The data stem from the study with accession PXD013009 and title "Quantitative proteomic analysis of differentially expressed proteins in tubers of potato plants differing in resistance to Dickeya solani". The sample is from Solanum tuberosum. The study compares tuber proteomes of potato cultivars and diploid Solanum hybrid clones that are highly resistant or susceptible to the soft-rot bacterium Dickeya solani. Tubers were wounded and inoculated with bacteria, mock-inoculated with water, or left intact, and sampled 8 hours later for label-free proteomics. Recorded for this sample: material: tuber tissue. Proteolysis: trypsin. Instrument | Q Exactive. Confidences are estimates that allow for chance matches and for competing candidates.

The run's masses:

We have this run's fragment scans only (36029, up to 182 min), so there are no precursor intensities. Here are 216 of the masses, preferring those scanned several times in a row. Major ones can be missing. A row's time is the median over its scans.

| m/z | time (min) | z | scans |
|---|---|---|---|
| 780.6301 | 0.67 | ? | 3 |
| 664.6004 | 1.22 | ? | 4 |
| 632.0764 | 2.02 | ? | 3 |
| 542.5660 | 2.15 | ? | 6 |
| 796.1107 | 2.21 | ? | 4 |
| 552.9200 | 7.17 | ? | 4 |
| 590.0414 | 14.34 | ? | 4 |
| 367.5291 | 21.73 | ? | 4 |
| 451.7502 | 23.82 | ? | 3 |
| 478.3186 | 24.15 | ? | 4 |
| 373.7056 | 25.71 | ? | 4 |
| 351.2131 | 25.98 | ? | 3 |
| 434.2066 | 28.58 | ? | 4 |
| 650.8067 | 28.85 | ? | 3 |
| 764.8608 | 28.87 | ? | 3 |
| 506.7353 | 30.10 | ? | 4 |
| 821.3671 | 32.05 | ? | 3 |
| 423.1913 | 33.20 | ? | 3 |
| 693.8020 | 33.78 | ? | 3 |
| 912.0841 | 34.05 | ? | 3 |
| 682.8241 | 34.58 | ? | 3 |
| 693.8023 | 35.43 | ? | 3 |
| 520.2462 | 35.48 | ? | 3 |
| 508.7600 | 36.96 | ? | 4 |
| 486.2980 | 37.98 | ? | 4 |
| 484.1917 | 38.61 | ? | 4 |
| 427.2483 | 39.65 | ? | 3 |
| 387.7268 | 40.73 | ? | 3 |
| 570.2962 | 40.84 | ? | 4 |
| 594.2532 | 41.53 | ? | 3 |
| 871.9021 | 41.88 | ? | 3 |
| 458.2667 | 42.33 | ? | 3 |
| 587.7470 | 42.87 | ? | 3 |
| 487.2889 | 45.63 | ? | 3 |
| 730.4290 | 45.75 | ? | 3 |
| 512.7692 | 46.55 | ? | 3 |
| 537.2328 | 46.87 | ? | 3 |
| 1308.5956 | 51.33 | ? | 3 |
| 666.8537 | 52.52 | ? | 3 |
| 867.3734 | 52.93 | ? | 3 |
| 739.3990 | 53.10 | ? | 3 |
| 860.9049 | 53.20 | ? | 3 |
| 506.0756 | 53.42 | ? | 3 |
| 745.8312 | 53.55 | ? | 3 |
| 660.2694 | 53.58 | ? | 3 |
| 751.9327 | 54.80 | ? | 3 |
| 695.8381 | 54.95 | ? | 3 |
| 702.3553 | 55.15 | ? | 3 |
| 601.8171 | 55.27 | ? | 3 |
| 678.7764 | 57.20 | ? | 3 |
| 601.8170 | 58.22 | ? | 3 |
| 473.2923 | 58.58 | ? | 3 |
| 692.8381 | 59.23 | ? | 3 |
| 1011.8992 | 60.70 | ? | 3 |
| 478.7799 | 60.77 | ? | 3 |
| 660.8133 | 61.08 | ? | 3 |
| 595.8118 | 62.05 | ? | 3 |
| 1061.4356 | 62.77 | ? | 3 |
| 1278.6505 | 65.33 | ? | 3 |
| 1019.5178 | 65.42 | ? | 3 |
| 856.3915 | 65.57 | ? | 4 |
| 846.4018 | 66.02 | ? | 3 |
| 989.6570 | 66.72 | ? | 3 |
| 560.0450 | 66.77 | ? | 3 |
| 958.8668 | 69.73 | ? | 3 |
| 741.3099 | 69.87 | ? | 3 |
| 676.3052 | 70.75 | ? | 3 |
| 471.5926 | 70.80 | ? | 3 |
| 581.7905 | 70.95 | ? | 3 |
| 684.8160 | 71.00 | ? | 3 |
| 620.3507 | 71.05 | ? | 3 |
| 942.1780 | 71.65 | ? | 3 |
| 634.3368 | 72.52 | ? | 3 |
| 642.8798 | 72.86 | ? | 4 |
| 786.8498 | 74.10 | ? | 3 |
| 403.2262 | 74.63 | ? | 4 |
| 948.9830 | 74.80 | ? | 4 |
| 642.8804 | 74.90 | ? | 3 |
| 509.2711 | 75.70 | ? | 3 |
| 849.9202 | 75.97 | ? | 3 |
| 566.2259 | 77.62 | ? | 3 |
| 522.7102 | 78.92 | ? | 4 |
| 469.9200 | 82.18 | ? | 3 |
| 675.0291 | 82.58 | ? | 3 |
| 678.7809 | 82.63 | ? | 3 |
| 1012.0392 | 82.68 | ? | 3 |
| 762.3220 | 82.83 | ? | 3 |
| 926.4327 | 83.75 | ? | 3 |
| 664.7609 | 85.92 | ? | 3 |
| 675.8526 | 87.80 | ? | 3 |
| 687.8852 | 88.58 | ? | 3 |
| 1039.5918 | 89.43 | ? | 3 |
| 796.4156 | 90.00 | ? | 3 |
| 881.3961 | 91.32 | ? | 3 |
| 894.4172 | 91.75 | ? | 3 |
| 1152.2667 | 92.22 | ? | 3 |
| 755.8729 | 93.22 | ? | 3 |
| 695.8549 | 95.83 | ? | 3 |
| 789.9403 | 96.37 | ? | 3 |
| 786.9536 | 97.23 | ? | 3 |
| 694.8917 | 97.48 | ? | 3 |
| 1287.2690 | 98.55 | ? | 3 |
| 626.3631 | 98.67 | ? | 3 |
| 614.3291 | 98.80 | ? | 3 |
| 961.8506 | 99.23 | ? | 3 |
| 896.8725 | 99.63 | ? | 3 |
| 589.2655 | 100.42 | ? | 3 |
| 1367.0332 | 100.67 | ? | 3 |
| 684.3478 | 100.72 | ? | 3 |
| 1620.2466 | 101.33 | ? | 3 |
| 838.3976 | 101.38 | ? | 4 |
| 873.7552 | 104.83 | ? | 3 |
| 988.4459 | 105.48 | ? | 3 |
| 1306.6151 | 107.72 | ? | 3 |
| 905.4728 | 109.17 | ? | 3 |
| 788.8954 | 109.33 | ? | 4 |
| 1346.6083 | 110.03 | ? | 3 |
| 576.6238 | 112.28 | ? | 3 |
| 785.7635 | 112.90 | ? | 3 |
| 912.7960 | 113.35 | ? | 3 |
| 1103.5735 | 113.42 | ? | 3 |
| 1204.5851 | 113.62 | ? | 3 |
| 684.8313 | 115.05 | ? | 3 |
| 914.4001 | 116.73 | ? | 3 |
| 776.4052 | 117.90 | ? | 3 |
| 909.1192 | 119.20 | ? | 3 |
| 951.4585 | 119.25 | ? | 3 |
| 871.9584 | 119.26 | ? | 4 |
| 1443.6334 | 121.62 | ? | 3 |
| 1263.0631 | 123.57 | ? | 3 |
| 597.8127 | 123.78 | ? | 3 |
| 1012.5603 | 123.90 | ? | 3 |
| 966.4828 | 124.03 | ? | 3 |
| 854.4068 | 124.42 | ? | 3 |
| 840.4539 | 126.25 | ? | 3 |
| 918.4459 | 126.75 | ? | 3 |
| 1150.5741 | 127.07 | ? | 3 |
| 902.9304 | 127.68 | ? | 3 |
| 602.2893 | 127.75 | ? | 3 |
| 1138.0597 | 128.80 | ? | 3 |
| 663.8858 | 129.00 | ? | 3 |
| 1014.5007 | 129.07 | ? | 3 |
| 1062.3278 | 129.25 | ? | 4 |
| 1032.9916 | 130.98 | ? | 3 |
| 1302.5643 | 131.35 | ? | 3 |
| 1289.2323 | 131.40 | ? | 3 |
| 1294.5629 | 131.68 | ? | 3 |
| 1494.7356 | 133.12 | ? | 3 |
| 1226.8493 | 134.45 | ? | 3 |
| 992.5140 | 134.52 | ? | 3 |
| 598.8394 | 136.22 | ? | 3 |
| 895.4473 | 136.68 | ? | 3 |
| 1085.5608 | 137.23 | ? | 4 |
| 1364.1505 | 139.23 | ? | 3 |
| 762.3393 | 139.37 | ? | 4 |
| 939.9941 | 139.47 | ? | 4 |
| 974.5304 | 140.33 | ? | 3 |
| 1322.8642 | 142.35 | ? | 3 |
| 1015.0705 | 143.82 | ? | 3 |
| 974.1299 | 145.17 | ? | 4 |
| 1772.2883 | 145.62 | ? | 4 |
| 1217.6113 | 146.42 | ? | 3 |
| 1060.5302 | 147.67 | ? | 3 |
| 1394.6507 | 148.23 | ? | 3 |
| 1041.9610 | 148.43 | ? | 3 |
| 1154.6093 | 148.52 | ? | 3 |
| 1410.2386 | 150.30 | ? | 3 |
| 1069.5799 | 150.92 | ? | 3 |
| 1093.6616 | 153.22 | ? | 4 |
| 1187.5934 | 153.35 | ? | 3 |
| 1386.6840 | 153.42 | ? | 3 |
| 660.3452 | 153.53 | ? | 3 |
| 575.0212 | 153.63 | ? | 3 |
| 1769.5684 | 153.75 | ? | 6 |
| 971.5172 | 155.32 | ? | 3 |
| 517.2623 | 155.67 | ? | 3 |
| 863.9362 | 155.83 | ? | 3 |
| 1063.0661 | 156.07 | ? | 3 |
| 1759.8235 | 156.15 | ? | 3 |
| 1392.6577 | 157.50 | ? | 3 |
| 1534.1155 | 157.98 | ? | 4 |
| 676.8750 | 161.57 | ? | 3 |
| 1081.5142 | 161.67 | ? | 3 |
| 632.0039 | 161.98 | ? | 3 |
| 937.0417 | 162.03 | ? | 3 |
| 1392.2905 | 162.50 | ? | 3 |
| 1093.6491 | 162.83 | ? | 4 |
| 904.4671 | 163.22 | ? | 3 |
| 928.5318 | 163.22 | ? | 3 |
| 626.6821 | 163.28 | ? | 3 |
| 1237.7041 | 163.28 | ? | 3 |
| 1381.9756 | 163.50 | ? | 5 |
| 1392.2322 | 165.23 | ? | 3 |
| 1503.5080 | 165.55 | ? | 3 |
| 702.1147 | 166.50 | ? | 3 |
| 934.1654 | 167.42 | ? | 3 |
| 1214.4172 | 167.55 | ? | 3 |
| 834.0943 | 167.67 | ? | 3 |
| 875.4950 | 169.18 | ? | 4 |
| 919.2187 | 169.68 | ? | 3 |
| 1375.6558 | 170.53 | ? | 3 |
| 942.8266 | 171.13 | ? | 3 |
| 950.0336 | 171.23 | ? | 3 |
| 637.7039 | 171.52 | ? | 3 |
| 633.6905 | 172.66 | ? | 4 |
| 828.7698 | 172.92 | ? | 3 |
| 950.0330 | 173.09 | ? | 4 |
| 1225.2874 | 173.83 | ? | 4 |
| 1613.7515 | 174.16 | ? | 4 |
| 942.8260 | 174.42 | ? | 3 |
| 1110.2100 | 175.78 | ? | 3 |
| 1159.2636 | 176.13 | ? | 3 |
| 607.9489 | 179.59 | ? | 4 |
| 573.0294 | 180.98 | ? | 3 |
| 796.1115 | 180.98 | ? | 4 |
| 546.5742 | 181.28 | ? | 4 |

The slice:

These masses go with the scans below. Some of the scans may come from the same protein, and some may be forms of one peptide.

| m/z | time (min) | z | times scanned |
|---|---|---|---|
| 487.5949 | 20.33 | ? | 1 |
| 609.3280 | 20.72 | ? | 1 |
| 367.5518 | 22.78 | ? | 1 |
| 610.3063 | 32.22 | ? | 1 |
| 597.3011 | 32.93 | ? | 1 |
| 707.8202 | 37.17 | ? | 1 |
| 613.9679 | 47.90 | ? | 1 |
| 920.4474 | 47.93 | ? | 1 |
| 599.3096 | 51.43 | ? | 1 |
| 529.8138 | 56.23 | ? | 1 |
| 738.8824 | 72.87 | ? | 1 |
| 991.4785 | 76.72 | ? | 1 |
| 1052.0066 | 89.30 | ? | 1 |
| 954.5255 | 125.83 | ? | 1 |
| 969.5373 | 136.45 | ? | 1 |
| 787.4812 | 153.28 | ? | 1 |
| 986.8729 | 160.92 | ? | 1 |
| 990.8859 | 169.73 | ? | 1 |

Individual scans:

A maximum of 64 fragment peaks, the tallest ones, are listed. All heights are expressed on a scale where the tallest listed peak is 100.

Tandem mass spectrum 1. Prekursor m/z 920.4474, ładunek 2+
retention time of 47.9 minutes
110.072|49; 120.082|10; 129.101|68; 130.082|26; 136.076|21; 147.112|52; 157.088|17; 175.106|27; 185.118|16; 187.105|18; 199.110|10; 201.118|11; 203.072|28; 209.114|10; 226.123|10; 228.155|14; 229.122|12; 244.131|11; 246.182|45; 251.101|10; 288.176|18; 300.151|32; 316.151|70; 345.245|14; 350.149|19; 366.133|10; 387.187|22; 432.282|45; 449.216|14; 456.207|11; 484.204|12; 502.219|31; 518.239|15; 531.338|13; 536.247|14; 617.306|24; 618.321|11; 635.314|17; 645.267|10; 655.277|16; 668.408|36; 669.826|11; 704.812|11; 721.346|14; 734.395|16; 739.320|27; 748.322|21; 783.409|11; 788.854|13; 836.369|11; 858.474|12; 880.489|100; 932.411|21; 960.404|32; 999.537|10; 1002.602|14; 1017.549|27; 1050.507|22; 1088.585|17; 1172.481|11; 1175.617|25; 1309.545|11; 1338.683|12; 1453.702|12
Peaks accounted for: 110.072 -> immonium H; 129.101 -> y1-H2O+; 136.076 -> immonium Y; 147.112 -> y1+; 246.182 -> y2+; 251.101 -> internal YS; 316.151 -> b3+; 345.245 -> y3+; 350.149 -> internal HPD; 366.133 -> internal DYS; 387.187 -> b4+; 432.282 -> y4+; 449.216 -> internal PDHV; 484.204 -> b5-H2O+; 502.219 -> b5+; 536.247 -> internal PDHVS; 635.314 -> internal PDHVSV; 655.277 -> b12++; 668.408 -> y6+; 704.812 -> b13++; 739.320 -> b14-H2O++; 748.322 -> b14++; 788.854 -> b15-H2O++; 880.489 -> y8+; 932.411 -> a9+; 960.404 -> b9+; 999.537 -> y9-H2O+; 1017.549 -> y9+; 1088.585 -> y10+; 1172.481 -> b11+; 1175.617 -> y11+; 1309.545 -> b12+; 1338.683 -> y12+; 1453.702 -> y13+
Proposed peptide: SDLADYSAHPDHVSVVK
Probability correct: 99%
Protein: Stress-response A/B barrel domain-containing protein (LOC102600885, M1BQ55)

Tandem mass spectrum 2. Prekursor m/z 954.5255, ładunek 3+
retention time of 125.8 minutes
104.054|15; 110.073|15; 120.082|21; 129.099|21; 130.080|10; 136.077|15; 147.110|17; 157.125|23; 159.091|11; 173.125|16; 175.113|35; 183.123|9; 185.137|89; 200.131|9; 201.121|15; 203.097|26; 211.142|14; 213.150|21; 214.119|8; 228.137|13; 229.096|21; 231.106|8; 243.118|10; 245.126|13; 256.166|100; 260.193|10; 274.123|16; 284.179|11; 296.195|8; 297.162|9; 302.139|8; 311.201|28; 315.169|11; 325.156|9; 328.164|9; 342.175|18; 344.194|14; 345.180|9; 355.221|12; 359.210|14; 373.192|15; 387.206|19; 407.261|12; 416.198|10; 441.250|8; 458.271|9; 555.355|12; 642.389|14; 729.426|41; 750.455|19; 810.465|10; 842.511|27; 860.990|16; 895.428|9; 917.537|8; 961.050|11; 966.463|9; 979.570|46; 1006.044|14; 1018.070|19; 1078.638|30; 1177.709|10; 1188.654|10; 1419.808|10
Peaks accounted for: 104.054 -> immonium M; 110.073 -> immonium H; 256.166 -> b3+; 274.123 -> internal AAM; 315.169 -> internal LNS; 328.164 -> internal VNN; 342.175 -> internal NNL; 345.180 -> internal LSSG; 359.210 -> a4+; 373.192 -> internal AAMV; 387.206 -> b4+; 416.198 -> internal AMVN; 642.389 -> y6+; 729.426 -> y7+; 810.465 -> y15++; 842.511 -> y8+; 860.990 -> y16++; 917.537 -> y17++; 961.050 -> y18++; 979.570 -> y9+; 1018.070 -> y19++; 1078.638 -> y10+; 1177.709 -> y11+; 1188.654 -> y22++; 1419.808 -> y13+
Proposed peptide: LAAMVNNLNSLTSLNQVVHLSSGPLIR
Probability correct: 99%
Protein: Stress-response A/B barrel domain-containing protein (LOC102600885, M1BQ55)

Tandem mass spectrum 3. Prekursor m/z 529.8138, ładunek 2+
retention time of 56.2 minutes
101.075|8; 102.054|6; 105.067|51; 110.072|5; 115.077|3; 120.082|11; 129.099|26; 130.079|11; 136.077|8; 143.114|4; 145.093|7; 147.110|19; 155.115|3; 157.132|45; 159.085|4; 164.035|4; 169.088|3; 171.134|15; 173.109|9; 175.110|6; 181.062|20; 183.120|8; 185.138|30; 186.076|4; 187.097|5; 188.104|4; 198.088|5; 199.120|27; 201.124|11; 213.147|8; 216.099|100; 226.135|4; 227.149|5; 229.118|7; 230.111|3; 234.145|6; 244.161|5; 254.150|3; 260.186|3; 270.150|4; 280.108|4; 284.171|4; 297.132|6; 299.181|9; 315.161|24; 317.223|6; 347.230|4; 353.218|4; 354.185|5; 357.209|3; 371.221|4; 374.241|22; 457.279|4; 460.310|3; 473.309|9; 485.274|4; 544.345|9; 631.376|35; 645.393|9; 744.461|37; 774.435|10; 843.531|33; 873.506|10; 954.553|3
Peaks accounted for: 147.110 -> y1+; 188.104 -> a2+; 198.088 -> b2-H2O+; 201.124 -> internal LS; 216.099 -> b2+; 317.223 -> y3+; 357.209 -> y4-NH3+; 374.241 -> y4+; 473.309 -> y5+; 544.345 -> y6+; 631.376 -> y7+; 744.461 -> y8+; 843.531 -> y9+; 954.553 -> y10-NH3+
Proposed peptide: SQVLSAVGGIK
Probability correct: 99%
Protein: Stress-response A/B barrel domain-containing protein (LOC102600885, M1BQ55)

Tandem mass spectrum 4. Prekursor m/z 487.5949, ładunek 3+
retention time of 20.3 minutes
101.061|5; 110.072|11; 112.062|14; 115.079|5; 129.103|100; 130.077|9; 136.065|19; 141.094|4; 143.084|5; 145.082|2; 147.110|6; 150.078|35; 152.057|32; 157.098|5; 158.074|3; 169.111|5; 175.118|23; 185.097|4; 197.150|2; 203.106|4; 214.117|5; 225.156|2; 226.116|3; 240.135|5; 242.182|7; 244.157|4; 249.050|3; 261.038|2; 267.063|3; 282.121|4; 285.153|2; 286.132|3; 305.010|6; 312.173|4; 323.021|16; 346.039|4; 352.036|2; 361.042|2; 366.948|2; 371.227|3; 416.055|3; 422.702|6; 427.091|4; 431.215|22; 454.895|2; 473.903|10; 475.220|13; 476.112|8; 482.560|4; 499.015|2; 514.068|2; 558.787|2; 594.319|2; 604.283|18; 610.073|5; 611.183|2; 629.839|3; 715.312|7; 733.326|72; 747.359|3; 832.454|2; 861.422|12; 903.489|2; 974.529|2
Peaks accounted for: 129.103 -> y1-H2O+; 203.106 -> b2+; 594.319 -> y12++; 629.839 -> y13++; 832.454 -> y7+; 903.489 -> y8+; 974.529 -> y9+
Proposed peptide: TTAAAAAAANKEKDK
Probability correct: 60%
Protein: Histone H2A (KY290_038431, A0ABQ7U044), if the peptide is right

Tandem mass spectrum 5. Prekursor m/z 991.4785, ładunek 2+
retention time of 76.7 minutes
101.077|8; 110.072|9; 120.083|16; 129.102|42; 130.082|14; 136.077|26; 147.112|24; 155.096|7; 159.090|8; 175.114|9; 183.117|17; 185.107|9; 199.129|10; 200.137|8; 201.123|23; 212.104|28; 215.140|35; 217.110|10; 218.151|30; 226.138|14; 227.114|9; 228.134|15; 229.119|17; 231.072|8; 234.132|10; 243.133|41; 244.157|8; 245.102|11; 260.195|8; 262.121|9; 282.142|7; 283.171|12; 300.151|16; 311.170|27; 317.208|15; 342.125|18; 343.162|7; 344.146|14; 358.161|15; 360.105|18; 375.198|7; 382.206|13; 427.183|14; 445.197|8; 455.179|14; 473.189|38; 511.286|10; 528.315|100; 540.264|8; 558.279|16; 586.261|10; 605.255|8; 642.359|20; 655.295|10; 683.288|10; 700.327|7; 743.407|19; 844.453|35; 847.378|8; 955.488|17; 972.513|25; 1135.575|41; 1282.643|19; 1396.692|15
Peaks accounted for: 120.083 -> immonium F; 129.102 -> y1-H2O+; 136.077 -> immonium Y; 147.112 -> y1+; 201.123 -> y2-NH3+; 212.104 -> internal NP; 215.140 -> a2+; 218.151 -> y2+; 228.134 -> internal LN; 229.119 -> internal DL; 243.133 -> b2+; 262.121 -> internal NF; 311.170 -> internal PNV; 343.162 -> internal DLN; 344.146 -> internal DDL; 358.161 -> b3+; 360.105 -> internal EDD; 445.197 -> a4+; 455.179 -> b4-H2O+; 473.189 -> b4+; 511.286 -> y5-NH3+; 528.315 -> y5+; 642.359 -> y6+; 683.288 -> b6-NH3+; 743.407 -> y7+; 844.453 -> y8+; 847.378 -> b7+; 955.488 -> y9-NH3+; 972.513 -> y9+; 1135.575 -> y10+; 1282.643 -> y11+; 1396.692 -> y12+
Proposed peptide: LEDDLNFYQTTNPNVAK
Probability correct: 99%
Protein: Protein disulfide-isomerase (KY290_008538, A0ABQ7W8N7)

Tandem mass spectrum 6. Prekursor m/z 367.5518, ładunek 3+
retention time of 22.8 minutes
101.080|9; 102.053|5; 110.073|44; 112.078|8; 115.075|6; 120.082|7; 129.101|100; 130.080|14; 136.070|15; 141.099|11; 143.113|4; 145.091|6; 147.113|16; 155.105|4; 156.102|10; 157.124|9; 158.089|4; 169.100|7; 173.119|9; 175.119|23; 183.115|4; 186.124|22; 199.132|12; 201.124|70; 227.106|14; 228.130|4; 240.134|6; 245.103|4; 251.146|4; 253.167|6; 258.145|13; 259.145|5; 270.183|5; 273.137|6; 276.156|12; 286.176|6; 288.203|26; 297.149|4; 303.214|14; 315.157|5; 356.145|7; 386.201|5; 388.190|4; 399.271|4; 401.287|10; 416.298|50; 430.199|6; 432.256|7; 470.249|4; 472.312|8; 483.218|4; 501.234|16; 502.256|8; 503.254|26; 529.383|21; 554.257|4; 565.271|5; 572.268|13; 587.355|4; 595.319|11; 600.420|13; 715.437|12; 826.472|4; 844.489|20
Peaks accounted for: 129.101 -> y1-H2O+; 147.113 -> y1+; 240.134 -> b3-NH3+; 303.214 -> y2+; 386.201 -> b4+; 399.271 -> y3-NH3+; 416.298 -> y3+; 483.218 -> b5-H2O+; 501.234 -> b5+; 529.383 -> y4+; 554.257 -> b6-H2O+; 572.268 -> b6+; 600.420 -> y5+; 826.472 -> y7-H2O+; 844.489 -> y7+
Proposed peptide: AGKEDALIRK
Probability correct: 99%
Protein: TOM1-like protein 2 (KY290_019817, A0ABQ7VI48)

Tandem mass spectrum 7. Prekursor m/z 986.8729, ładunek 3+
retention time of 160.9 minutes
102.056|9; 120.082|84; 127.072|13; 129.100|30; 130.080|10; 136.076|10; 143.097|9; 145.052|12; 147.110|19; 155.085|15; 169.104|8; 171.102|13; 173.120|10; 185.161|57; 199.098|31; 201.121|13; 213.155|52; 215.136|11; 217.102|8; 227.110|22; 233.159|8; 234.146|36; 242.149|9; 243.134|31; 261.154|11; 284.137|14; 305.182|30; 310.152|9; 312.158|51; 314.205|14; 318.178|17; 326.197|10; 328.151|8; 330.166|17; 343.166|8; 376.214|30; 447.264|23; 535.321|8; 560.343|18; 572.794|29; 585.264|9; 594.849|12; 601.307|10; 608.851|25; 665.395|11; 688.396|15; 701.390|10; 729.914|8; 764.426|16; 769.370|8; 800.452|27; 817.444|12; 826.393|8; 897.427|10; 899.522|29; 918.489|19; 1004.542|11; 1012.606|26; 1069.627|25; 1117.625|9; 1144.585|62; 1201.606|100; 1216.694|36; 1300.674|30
Peaks accounted for: 102.056 -> immonium E; 120.082 -> immonium F; 147.110 -> y1+; 234.146 -> y2+; 242.149 -> internal QL; 243.134 -> internal LE; 305.182 -> y3+; 312.158 -> internal LES-H2O; 314.205 -> b3+; 328.151 -> internal PET; 330.166 -> internal LES; 535.321 -> b11++; 560.343 -> y6+; 572.794 -> y11++; 601.307 -> y12++; 608.851 -> b12++; 665.395 -> b13++; 688.396 -> y7+; 701.390 -> b7+; 729.914 -> b14++; 764.426 -> b15-H2O++; 800.452 -> b8+; 817.444 -> y8+; 899.522 -> b9+; 918.489 -> y9+; 1012.606 -> b10+; 1069.627 -> b11+; 1144.585 -> y11+; 1201.606 -> y12+; 1216.694 -> b12+; 1300.674 -> y13+
Proposed peptide: VLTSGDKVVLGFLESLVGPETEQLAAASK
Probability correct: 99%
Protein: a variant or close relative of Protein disulfide-isomerase (KY290_008538, A0ABQ7W8N7)

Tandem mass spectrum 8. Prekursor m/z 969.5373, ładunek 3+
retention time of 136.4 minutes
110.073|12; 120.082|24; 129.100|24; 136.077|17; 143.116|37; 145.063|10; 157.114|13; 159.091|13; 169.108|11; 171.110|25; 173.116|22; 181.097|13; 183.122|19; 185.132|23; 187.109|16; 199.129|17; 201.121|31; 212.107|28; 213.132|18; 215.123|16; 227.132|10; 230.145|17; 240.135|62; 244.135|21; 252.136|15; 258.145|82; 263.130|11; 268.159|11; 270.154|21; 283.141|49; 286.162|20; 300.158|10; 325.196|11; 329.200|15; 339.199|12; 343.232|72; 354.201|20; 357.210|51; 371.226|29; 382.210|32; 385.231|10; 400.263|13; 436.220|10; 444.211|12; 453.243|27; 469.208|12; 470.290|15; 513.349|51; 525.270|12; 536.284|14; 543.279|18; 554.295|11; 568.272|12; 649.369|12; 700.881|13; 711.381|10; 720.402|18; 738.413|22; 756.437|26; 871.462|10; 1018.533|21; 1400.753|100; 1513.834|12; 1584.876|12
Peaks accounted for: 120.082 -> immonium F; 201.121 -> b2+; 230.145 -> a3+; 240.135 -> b3-H2O+; 258.145 -> b3+; 283.141 -> internal APN; 343.232 -> a4+; 357.210 -> internal SGIV; 371.226 -> b4+; 382.210 -> internal PNAV; 400.263 -> y3+; 453.243 -> internal PNAVA; 470.290 -> b5+; 513.349 -> y4+; 554.295 -> internal PNAVAT; 700.881 -> y12++; 738.413 -> y6-H2O+; 756.437 -> y6+; 871.462 -> y7+; 1018.533 -> y8+; 1400.753 -> y12+; 1513.834 -> y13+; 1584.876 -> y14+
Proposed peptide: ISGIVDAPNAVATLAIPTAIFDQDIRPK
Probability correct: 90%
Protein: Formamidase (LOC102591839, M1CC20)

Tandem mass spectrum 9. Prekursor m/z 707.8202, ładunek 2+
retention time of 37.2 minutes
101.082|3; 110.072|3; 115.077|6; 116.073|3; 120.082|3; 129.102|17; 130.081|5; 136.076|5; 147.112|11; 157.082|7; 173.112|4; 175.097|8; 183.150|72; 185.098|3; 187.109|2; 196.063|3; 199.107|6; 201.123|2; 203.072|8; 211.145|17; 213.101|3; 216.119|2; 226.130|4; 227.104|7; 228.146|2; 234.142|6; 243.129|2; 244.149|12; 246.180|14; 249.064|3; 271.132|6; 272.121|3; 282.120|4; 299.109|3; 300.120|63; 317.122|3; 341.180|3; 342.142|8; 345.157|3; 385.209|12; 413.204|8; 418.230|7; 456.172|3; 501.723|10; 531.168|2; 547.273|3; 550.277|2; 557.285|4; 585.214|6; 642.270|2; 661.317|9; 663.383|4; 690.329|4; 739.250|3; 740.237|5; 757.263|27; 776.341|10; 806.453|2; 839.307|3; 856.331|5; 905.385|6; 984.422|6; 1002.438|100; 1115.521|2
Peaks accounted for: 129.102 -> y1-H2O+; 147.112 -> y1+; 183.150 -> internal PI-CO; 199.107 -> internal PE-CO; 211.145 -> internal PI; 227.104 -> internal PE; 246.180 -> y2+; 272.121 -> a3+; 300.120 -> b3+; 385.209 -> a4+; 413.204 -> b4+; 418.230 -> y4+; 456.172 -> internal PEDN; 501.723 -> y9++; 547.273 -> y5+; 585.214 -> internal PEDNE; 661.317 -> y6+; 776.341 -> y7+; 905.385 -> y8+; 984.422 -> y9-H2O+; 1002.438 -> y9+; 1115.521 -> y10+
Proposed peptide: SDPIPEDNEGDVK
Probability correct: 99%
Protein: Protein disulfide-isomerase (KY290_008538, A0ABQ7W8N7)

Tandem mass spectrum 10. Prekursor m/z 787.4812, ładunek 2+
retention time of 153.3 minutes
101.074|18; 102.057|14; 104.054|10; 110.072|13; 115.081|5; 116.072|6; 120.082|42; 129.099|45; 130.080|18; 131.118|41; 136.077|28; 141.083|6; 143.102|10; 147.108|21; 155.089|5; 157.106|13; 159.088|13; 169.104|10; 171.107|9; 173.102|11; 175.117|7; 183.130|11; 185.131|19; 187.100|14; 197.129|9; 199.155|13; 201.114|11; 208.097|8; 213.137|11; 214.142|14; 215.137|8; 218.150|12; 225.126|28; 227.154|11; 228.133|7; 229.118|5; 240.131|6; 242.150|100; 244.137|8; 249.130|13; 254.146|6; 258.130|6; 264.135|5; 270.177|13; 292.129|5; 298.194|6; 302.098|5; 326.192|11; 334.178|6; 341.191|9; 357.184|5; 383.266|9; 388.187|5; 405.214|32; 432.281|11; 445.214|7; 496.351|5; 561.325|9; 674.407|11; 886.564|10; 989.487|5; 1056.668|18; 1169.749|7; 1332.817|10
Peaks accounted for: 102.057 -> immonium E; 136.077 -> immonium Y; 218.150 -> y2+; 225.126 -> b2-NH3+; 242.150 -> b2+; 334.178 -> internal YLG; 383.266 -> internal LGLV; 388.187 -> b3-NH3+; 405.214 -> b3+; 432.281 -> y4+; 561.325 -> y5+; 674.407 -> y6+; 886.564 -> y8+; 1056.668 -> y10+; 1169.749 -> y11+; 1332.817 -> y12+
Proposed peptide: IQYLGLVLLETIAK
Probability correct: 99%
Protein: TOM1-like protein 2 (KY290_019817, A0ABQ7VI48)

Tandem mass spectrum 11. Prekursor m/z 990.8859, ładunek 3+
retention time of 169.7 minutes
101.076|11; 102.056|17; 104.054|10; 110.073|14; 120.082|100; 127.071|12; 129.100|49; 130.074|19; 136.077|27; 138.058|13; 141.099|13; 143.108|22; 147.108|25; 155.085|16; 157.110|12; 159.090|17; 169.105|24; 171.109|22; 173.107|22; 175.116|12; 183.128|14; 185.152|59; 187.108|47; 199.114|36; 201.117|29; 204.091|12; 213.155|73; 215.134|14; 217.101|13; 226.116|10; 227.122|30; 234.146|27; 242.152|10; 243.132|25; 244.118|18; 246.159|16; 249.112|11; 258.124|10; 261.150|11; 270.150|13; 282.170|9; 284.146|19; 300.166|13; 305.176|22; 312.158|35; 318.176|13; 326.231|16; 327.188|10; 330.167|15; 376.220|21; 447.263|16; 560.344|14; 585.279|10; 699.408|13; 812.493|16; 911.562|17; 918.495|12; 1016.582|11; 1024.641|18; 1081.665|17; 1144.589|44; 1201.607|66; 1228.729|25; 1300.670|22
Peaks accounted for: 102.056 -> immonium E; 120.082 -> immonium F; 234.146 -> y2+; 312.158 -> internal LES-H2O; 330.167 -> internal LES; 376.220 -> y4+; 447.263 -> y5+; 560.344 -> y6+; 812.493 -> b8+; 911.562 -> b9+; 918.495 -> y9+; 1024.641 -> b10+; 1081.665 -> b11+; 1144.589 -> y11+; 1201.607 -> y12+; 1228.729 -> b12+; 1300.670 -> y13+
Proposed peptide: VLISGDKVVLGFLESLVGPETEQLAAASK
Probability correct: 99%
Protein: Protein disulfide-isomerase (KY290_008538, A0ABQ7W8N7)

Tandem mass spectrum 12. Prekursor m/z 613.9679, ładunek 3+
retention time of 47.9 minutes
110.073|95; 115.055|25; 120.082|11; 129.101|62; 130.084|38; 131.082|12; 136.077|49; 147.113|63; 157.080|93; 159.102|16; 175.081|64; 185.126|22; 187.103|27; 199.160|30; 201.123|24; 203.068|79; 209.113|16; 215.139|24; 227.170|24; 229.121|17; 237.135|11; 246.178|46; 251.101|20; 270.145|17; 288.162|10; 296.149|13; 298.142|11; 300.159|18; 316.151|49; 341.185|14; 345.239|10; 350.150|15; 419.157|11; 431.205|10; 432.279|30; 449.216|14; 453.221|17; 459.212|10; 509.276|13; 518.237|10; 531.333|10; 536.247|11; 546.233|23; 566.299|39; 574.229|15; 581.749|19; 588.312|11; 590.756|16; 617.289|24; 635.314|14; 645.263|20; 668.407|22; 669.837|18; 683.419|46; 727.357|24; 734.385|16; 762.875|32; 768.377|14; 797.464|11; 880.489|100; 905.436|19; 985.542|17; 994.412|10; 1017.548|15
Same neutral mass as scan 1, in a different charge state and at about the same time. The peaks in common include scan 1's b3+, y1+, y2+, y4+, y6+, y8+ and y9+.
Peaks accounted for: 110.073 -> immonium H; 129.101 -> y1-H2O+; 130.084 -> y1-NH3+; 136.077 -> immonium Y; 147.113 -> y1+; 203.068 -> b2+; 237.135 -> internal HV; 246.178 -> y2+; 251.101 -> internal YS; 298.142 -> b3-H2O+; 316.151 -> b3+; 432.279 -> y4+; 449.216 -> internal PDHV; 509.276 -> y9++; 536.247 -> internal PDHVS; 588.312 -> y11++; 635.314 -> internal PDHVSV; 668.407 -> y6+; 669.837 -> y12++; 727.357 -> y13++; 762.875 -> y14++; 880.489 -> y8+; 1017.548 -> y9+
Proposed peptide: SDLADYSAHPDHVSVVK
Probability correct: 99%
Protein: Stress-response A/B barrel domain-containing protein (LOC102600885, M1BQ55)

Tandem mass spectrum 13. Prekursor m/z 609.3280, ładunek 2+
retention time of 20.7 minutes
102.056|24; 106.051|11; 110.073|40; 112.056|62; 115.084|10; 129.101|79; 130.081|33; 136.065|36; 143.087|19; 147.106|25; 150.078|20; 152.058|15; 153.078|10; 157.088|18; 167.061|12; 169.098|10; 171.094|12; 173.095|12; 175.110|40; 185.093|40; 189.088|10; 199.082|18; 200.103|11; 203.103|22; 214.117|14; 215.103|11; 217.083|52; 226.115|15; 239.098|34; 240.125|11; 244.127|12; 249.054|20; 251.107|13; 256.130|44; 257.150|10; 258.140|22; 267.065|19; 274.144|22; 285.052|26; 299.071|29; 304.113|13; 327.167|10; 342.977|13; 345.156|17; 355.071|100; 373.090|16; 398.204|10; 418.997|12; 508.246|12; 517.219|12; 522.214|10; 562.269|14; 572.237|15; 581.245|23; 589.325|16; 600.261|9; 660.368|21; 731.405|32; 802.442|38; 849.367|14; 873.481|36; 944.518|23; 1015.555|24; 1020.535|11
Peaks accounted for: 102.056 -> immonium E; 175.110 -> a2+; 185.093 -> b2-H2O+; 203.103 -> b2+; 214.117 -> internal AAA; 256.130 -> b3-H2O+; 327.167 -> b4-H2O+; 398.204 -> b5-H2O+; 660.368 -> y6+; 731.405 -> y7+; 802.442 -> y8+; 873.481 -> y9+; 944.518 -> y10+; 1015.555 -> y11+
Proposed peptide: TTAAAAAAANKEK
Probability correct: 99%
Protein: Histone H2A (KY290_038431, A0ABQ7U044)

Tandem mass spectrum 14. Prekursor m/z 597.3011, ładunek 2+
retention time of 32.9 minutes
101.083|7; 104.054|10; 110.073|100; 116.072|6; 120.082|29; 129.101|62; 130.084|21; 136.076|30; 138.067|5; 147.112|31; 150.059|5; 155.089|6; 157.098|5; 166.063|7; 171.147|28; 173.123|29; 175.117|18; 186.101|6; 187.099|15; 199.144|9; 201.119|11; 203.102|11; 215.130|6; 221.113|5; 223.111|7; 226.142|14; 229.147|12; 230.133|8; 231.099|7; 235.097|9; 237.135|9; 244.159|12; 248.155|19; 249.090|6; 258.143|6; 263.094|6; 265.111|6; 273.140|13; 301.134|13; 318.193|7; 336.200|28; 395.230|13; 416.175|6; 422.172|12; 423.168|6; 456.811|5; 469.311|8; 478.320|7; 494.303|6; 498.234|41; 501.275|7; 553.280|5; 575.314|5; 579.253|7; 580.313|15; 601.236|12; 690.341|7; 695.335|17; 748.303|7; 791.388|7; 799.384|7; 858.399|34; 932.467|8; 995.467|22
Peaks accounted for: 110.073 -> immonium H; 120.082 -> immonium F; 129.101 -> y1-H2O+; 136.076 -> immonium Y; 147.112 -> y1+; 171.147 -> a2+; 199.144 -> b2+; 237.135 -> internal VH; 318.193 -> b3-H2O+; 336.200 -> b3+; 395.230 -> y3+; 498.234 -> y8++; 580.313 -> y5+; 695.335 -> y6+; 799.384 -> b7+; 858.399 -> y7+; 995.467 -> y8+
Proposed peptide: VVHYDGQFTK
Probability correct: 99%
Protein: Protein disulfide-isomerase (KY290_008538, A0ABQ7W8N7)

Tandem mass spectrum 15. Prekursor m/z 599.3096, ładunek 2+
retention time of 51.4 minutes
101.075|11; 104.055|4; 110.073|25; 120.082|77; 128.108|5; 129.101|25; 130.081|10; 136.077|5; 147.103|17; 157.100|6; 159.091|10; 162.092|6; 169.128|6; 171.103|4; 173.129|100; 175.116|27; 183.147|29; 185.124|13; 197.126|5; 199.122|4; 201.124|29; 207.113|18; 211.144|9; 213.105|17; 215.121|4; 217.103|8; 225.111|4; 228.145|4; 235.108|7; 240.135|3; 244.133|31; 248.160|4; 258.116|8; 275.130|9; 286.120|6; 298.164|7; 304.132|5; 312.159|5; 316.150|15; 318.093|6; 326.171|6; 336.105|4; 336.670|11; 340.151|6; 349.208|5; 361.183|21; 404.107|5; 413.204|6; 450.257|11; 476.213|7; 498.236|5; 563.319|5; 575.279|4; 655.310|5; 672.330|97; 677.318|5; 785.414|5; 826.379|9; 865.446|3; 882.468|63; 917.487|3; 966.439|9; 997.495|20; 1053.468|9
Peaks accounted for: 173.129 -> a2+; 175.116 -> y1+; 201.124 -> b2+; 211.144 -> internal PI; 316.150 -> b3+; 326.171 -> internal DPI; 336.670 -> y6++; 361.183 -> y3+; 413.204 -> b4+; 476.213 -> y4+; 575.279 -> y5+; 655.310 -> y6-NH3+; 672.330 -> y6+; 785.414 -> y7+; 865.446 -> y8-NH3+; 882.468 -> y8+; 997.495 -> y9+
Proposed peptide: TVDPIPVDADR
Probability correct: 99%
Protein: Protein disulfide-isomerase (KY290_008538, A0ABQ7W8N7)

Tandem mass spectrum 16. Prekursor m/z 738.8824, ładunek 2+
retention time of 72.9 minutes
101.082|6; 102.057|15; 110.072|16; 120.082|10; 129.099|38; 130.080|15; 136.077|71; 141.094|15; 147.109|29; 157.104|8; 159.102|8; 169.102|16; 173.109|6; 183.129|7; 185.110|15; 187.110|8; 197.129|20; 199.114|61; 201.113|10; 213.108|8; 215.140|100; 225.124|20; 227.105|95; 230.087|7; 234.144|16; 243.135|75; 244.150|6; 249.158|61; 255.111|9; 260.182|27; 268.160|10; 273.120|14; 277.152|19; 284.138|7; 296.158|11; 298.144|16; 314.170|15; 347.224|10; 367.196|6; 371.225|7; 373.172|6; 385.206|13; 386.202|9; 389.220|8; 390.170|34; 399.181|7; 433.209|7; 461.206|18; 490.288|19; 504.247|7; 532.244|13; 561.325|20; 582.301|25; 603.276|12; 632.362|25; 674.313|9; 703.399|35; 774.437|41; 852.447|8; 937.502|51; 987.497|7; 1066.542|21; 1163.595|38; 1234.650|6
Peaks accounted for: 102.057 -> a1+; 136.077 -> immonium Y; 215.140 -> a2+; 225.124 -> b2-H2O+; 227.105 -> internal PE; 243.135 -> b2+; 296.158 -> b3-H2O+; 314.170 -> b3+; 371.225 -> y3-H2O+; 373.172 -> internal AATE; 461.206 -> internal APEY; 490.288 -> y4+; 532.244 -> internal PEYAA; 561.325 -> y5+; 582.301 -> y11++; 603.276 -> internal PEYAAA; 632.362 -> y6+; 703.399 -> y7+; 774.437 -> y8+; 937.502 -> y9+; 1066.542 -> y10+; 1163.595 -> y11+
Proposed peptide: ELAPEYAAAATELK
Probability correct: 99%
Protein: Protein disulfide-isomerase (KY290_008538, A0ABQ7W8N7)

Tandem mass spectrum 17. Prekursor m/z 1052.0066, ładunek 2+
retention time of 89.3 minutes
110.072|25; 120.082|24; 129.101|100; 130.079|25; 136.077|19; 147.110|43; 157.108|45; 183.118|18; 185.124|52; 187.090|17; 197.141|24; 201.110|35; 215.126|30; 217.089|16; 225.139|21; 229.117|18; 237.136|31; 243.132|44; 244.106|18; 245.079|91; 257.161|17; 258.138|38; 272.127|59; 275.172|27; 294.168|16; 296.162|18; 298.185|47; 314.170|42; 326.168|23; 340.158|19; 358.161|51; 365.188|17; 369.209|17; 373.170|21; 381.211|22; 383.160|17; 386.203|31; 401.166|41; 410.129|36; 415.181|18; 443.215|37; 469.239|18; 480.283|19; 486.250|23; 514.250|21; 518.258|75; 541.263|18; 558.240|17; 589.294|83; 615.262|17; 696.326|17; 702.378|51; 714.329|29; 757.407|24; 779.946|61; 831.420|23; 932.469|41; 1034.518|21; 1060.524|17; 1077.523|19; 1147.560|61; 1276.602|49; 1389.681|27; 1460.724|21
Peaks accounted for: 129.101 -> a2+; 147.110 -> y1+; 243.132 -> internal EL; 245.079 -> internal DE; 257.161 -> y2-H2O+; 272.127 -> b3+; 275.172 -> y2+; 296.162 -> internal LEA-H2O; 314.170 -> internal LEA; 358.161 -> internal DEL; 373.170 -> a4+; 383.160 -> b4-H2O+; 386.203 -> y3-H2O+; 401.166 -> b4+; 443.215 -> internal ELEA; 514.250 -> b5+; 518.258 -> y4+; 589.294 -> y5+; 696.326 -> b7-H2O+; 702.378 -> y6+; 714.329 -> b7+; 831.420 -> y7+; 932.469 -> y8+; 1060.524 -> y9+; 1147.560 -> y10+; 1276.602 -> y11+; 1389.681 -> y12+; 1460.724 -> y13+
Proposed peptide: GVDELEALESQTELANEQK
Probability correct: 99%
Protein: Stress-response A/B barrel domain-containing protein (LOC102600885, M1BQ55)

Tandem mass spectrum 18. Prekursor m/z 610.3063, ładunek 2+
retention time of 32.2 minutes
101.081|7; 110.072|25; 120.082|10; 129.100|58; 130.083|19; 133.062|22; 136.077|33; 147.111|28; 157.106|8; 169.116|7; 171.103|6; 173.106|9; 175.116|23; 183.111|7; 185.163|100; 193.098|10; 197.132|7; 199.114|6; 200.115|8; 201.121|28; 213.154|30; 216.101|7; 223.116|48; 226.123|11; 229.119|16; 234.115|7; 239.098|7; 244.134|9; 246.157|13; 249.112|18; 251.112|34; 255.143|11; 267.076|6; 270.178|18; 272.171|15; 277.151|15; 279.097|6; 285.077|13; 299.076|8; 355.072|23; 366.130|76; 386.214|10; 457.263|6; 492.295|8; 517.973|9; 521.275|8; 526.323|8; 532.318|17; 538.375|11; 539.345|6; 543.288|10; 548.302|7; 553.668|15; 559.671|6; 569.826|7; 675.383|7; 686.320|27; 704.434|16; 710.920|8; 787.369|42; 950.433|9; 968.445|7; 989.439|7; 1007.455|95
Peaks accounted for: 136.077 -> immonium Y; 175.116 -> y1+; 185.163 -> a2+; 255.143 -> y2-NH3+; 270.178 -> b3+; 272.171 -> y2+; 386.214 -> y3+; 686.320 -> y6+; 787.369 -> y7+; 950.433 -> y8+; 989.439 -> y9-H2O+; 1007.455 -> y9+
Proposed peptide: VIGYTGNENPR
Probability correct: 99%
Protein: Protein disulfide-isomerase (KY290_008538, A0ABQ7W8N7)

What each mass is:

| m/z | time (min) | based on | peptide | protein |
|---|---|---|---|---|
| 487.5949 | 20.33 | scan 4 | TTAAAAAAANKEKDK (uncertain) | Histone H2A (A0ABQ7U044), if the peptide is right |
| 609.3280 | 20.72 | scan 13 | TTAAAAAAANKEK | Histone H2A (A0ABQ7U044) |
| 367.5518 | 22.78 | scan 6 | AGKEDALIRK | TOM1-like protein 2 (A0ABQ7VI48) |
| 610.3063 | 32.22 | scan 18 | VIGYTGNENPR | Protein disulfide-isomerase (A0ABQ7W8N7) |
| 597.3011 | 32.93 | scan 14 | VVHYDGQFTK | Protein disulfide-isomerase (A0ABQ7W8N7) |
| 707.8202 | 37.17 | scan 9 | SDPIPEDNEGDVK | Protein disulfide-isomerase (A0ABQ7W8N7) |
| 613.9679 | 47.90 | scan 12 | SDLADYSAHPDHVSVVK | Stress-response A/B barrel domain-containing protein (M1BQ55) |
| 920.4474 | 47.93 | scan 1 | SDLADYSAHPDHVSVVK | Stress-response A/B barrel domain-containing protein (M1BQ55) |
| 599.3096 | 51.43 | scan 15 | TVDPIPVDADR | Protein disulfide-isomerase (A0ABQ7W8N7) |
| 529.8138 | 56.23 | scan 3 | SQVLSAVGGIK | Stress-response A/B barrel domain-containing protein (M1BQ55) |
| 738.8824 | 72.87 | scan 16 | ELAPEYAAAATELK | Protein disulfide-isomerase (A0ABQ7W8N7) |
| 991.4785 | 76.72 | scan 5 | LEDDLNFYQTTNPNVAK | Protein disulfide-isomerase (A0ABQ7W8N7) |
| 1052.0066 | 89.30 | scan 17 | GVDELEALESQTELANEQK | Stress-response A/B barrel domain-containing protein (M1BQ55) |
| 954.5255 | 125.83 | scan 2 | LAAMVNNLNSLTSLNQVVHLSSGPLIR | Stress-response A/B barrel domain-containing protein (M1BQ55) |
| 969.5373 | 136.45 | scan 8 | ISGIVDAPNAVATLAIPTAIFDQDIRPK | Formamidase (M1CC20) |
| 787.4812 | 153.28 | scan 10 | IQYLGLVLLETIAK | TOM1-like protein 2 (A0ABQ7VI48) |
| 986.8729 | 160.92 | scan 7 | VLTSGDKVVLGFLESLVGPETEQLAAASK | a variant or close relative of Protein disulfide-isomerase (A0ABQ7W8N7) |
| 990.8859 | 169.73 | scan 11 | VLISGDKVVLGFLESLVGPETEQLAAASK | Protein disulfide-isomerase (A0ABQ7W8N7) |

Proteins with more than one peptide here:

- Scans 1, 2, 3, 12 and 17: 4 peptides of Stress-response A/B barrel domain-containing protein (LOC102600885, M1BQ55). These scans cover residues 67-93, 113-129, 178-188 and 221-239 of its 264 residues.
- Scans 5, 7, 9, 11, 14, 15, 16 and 18: 8 peptides of Protein disulfide-isomerase (KY290_008538, A0ABQ7W8N7) or of its close relatives.
- Scans 6 and 10: 2 peptides of TOM1-like protein 2 (KY290_019817, A0ABQ7VI48). These scans cover residues 101-114 and 335-344 of its 396 residues.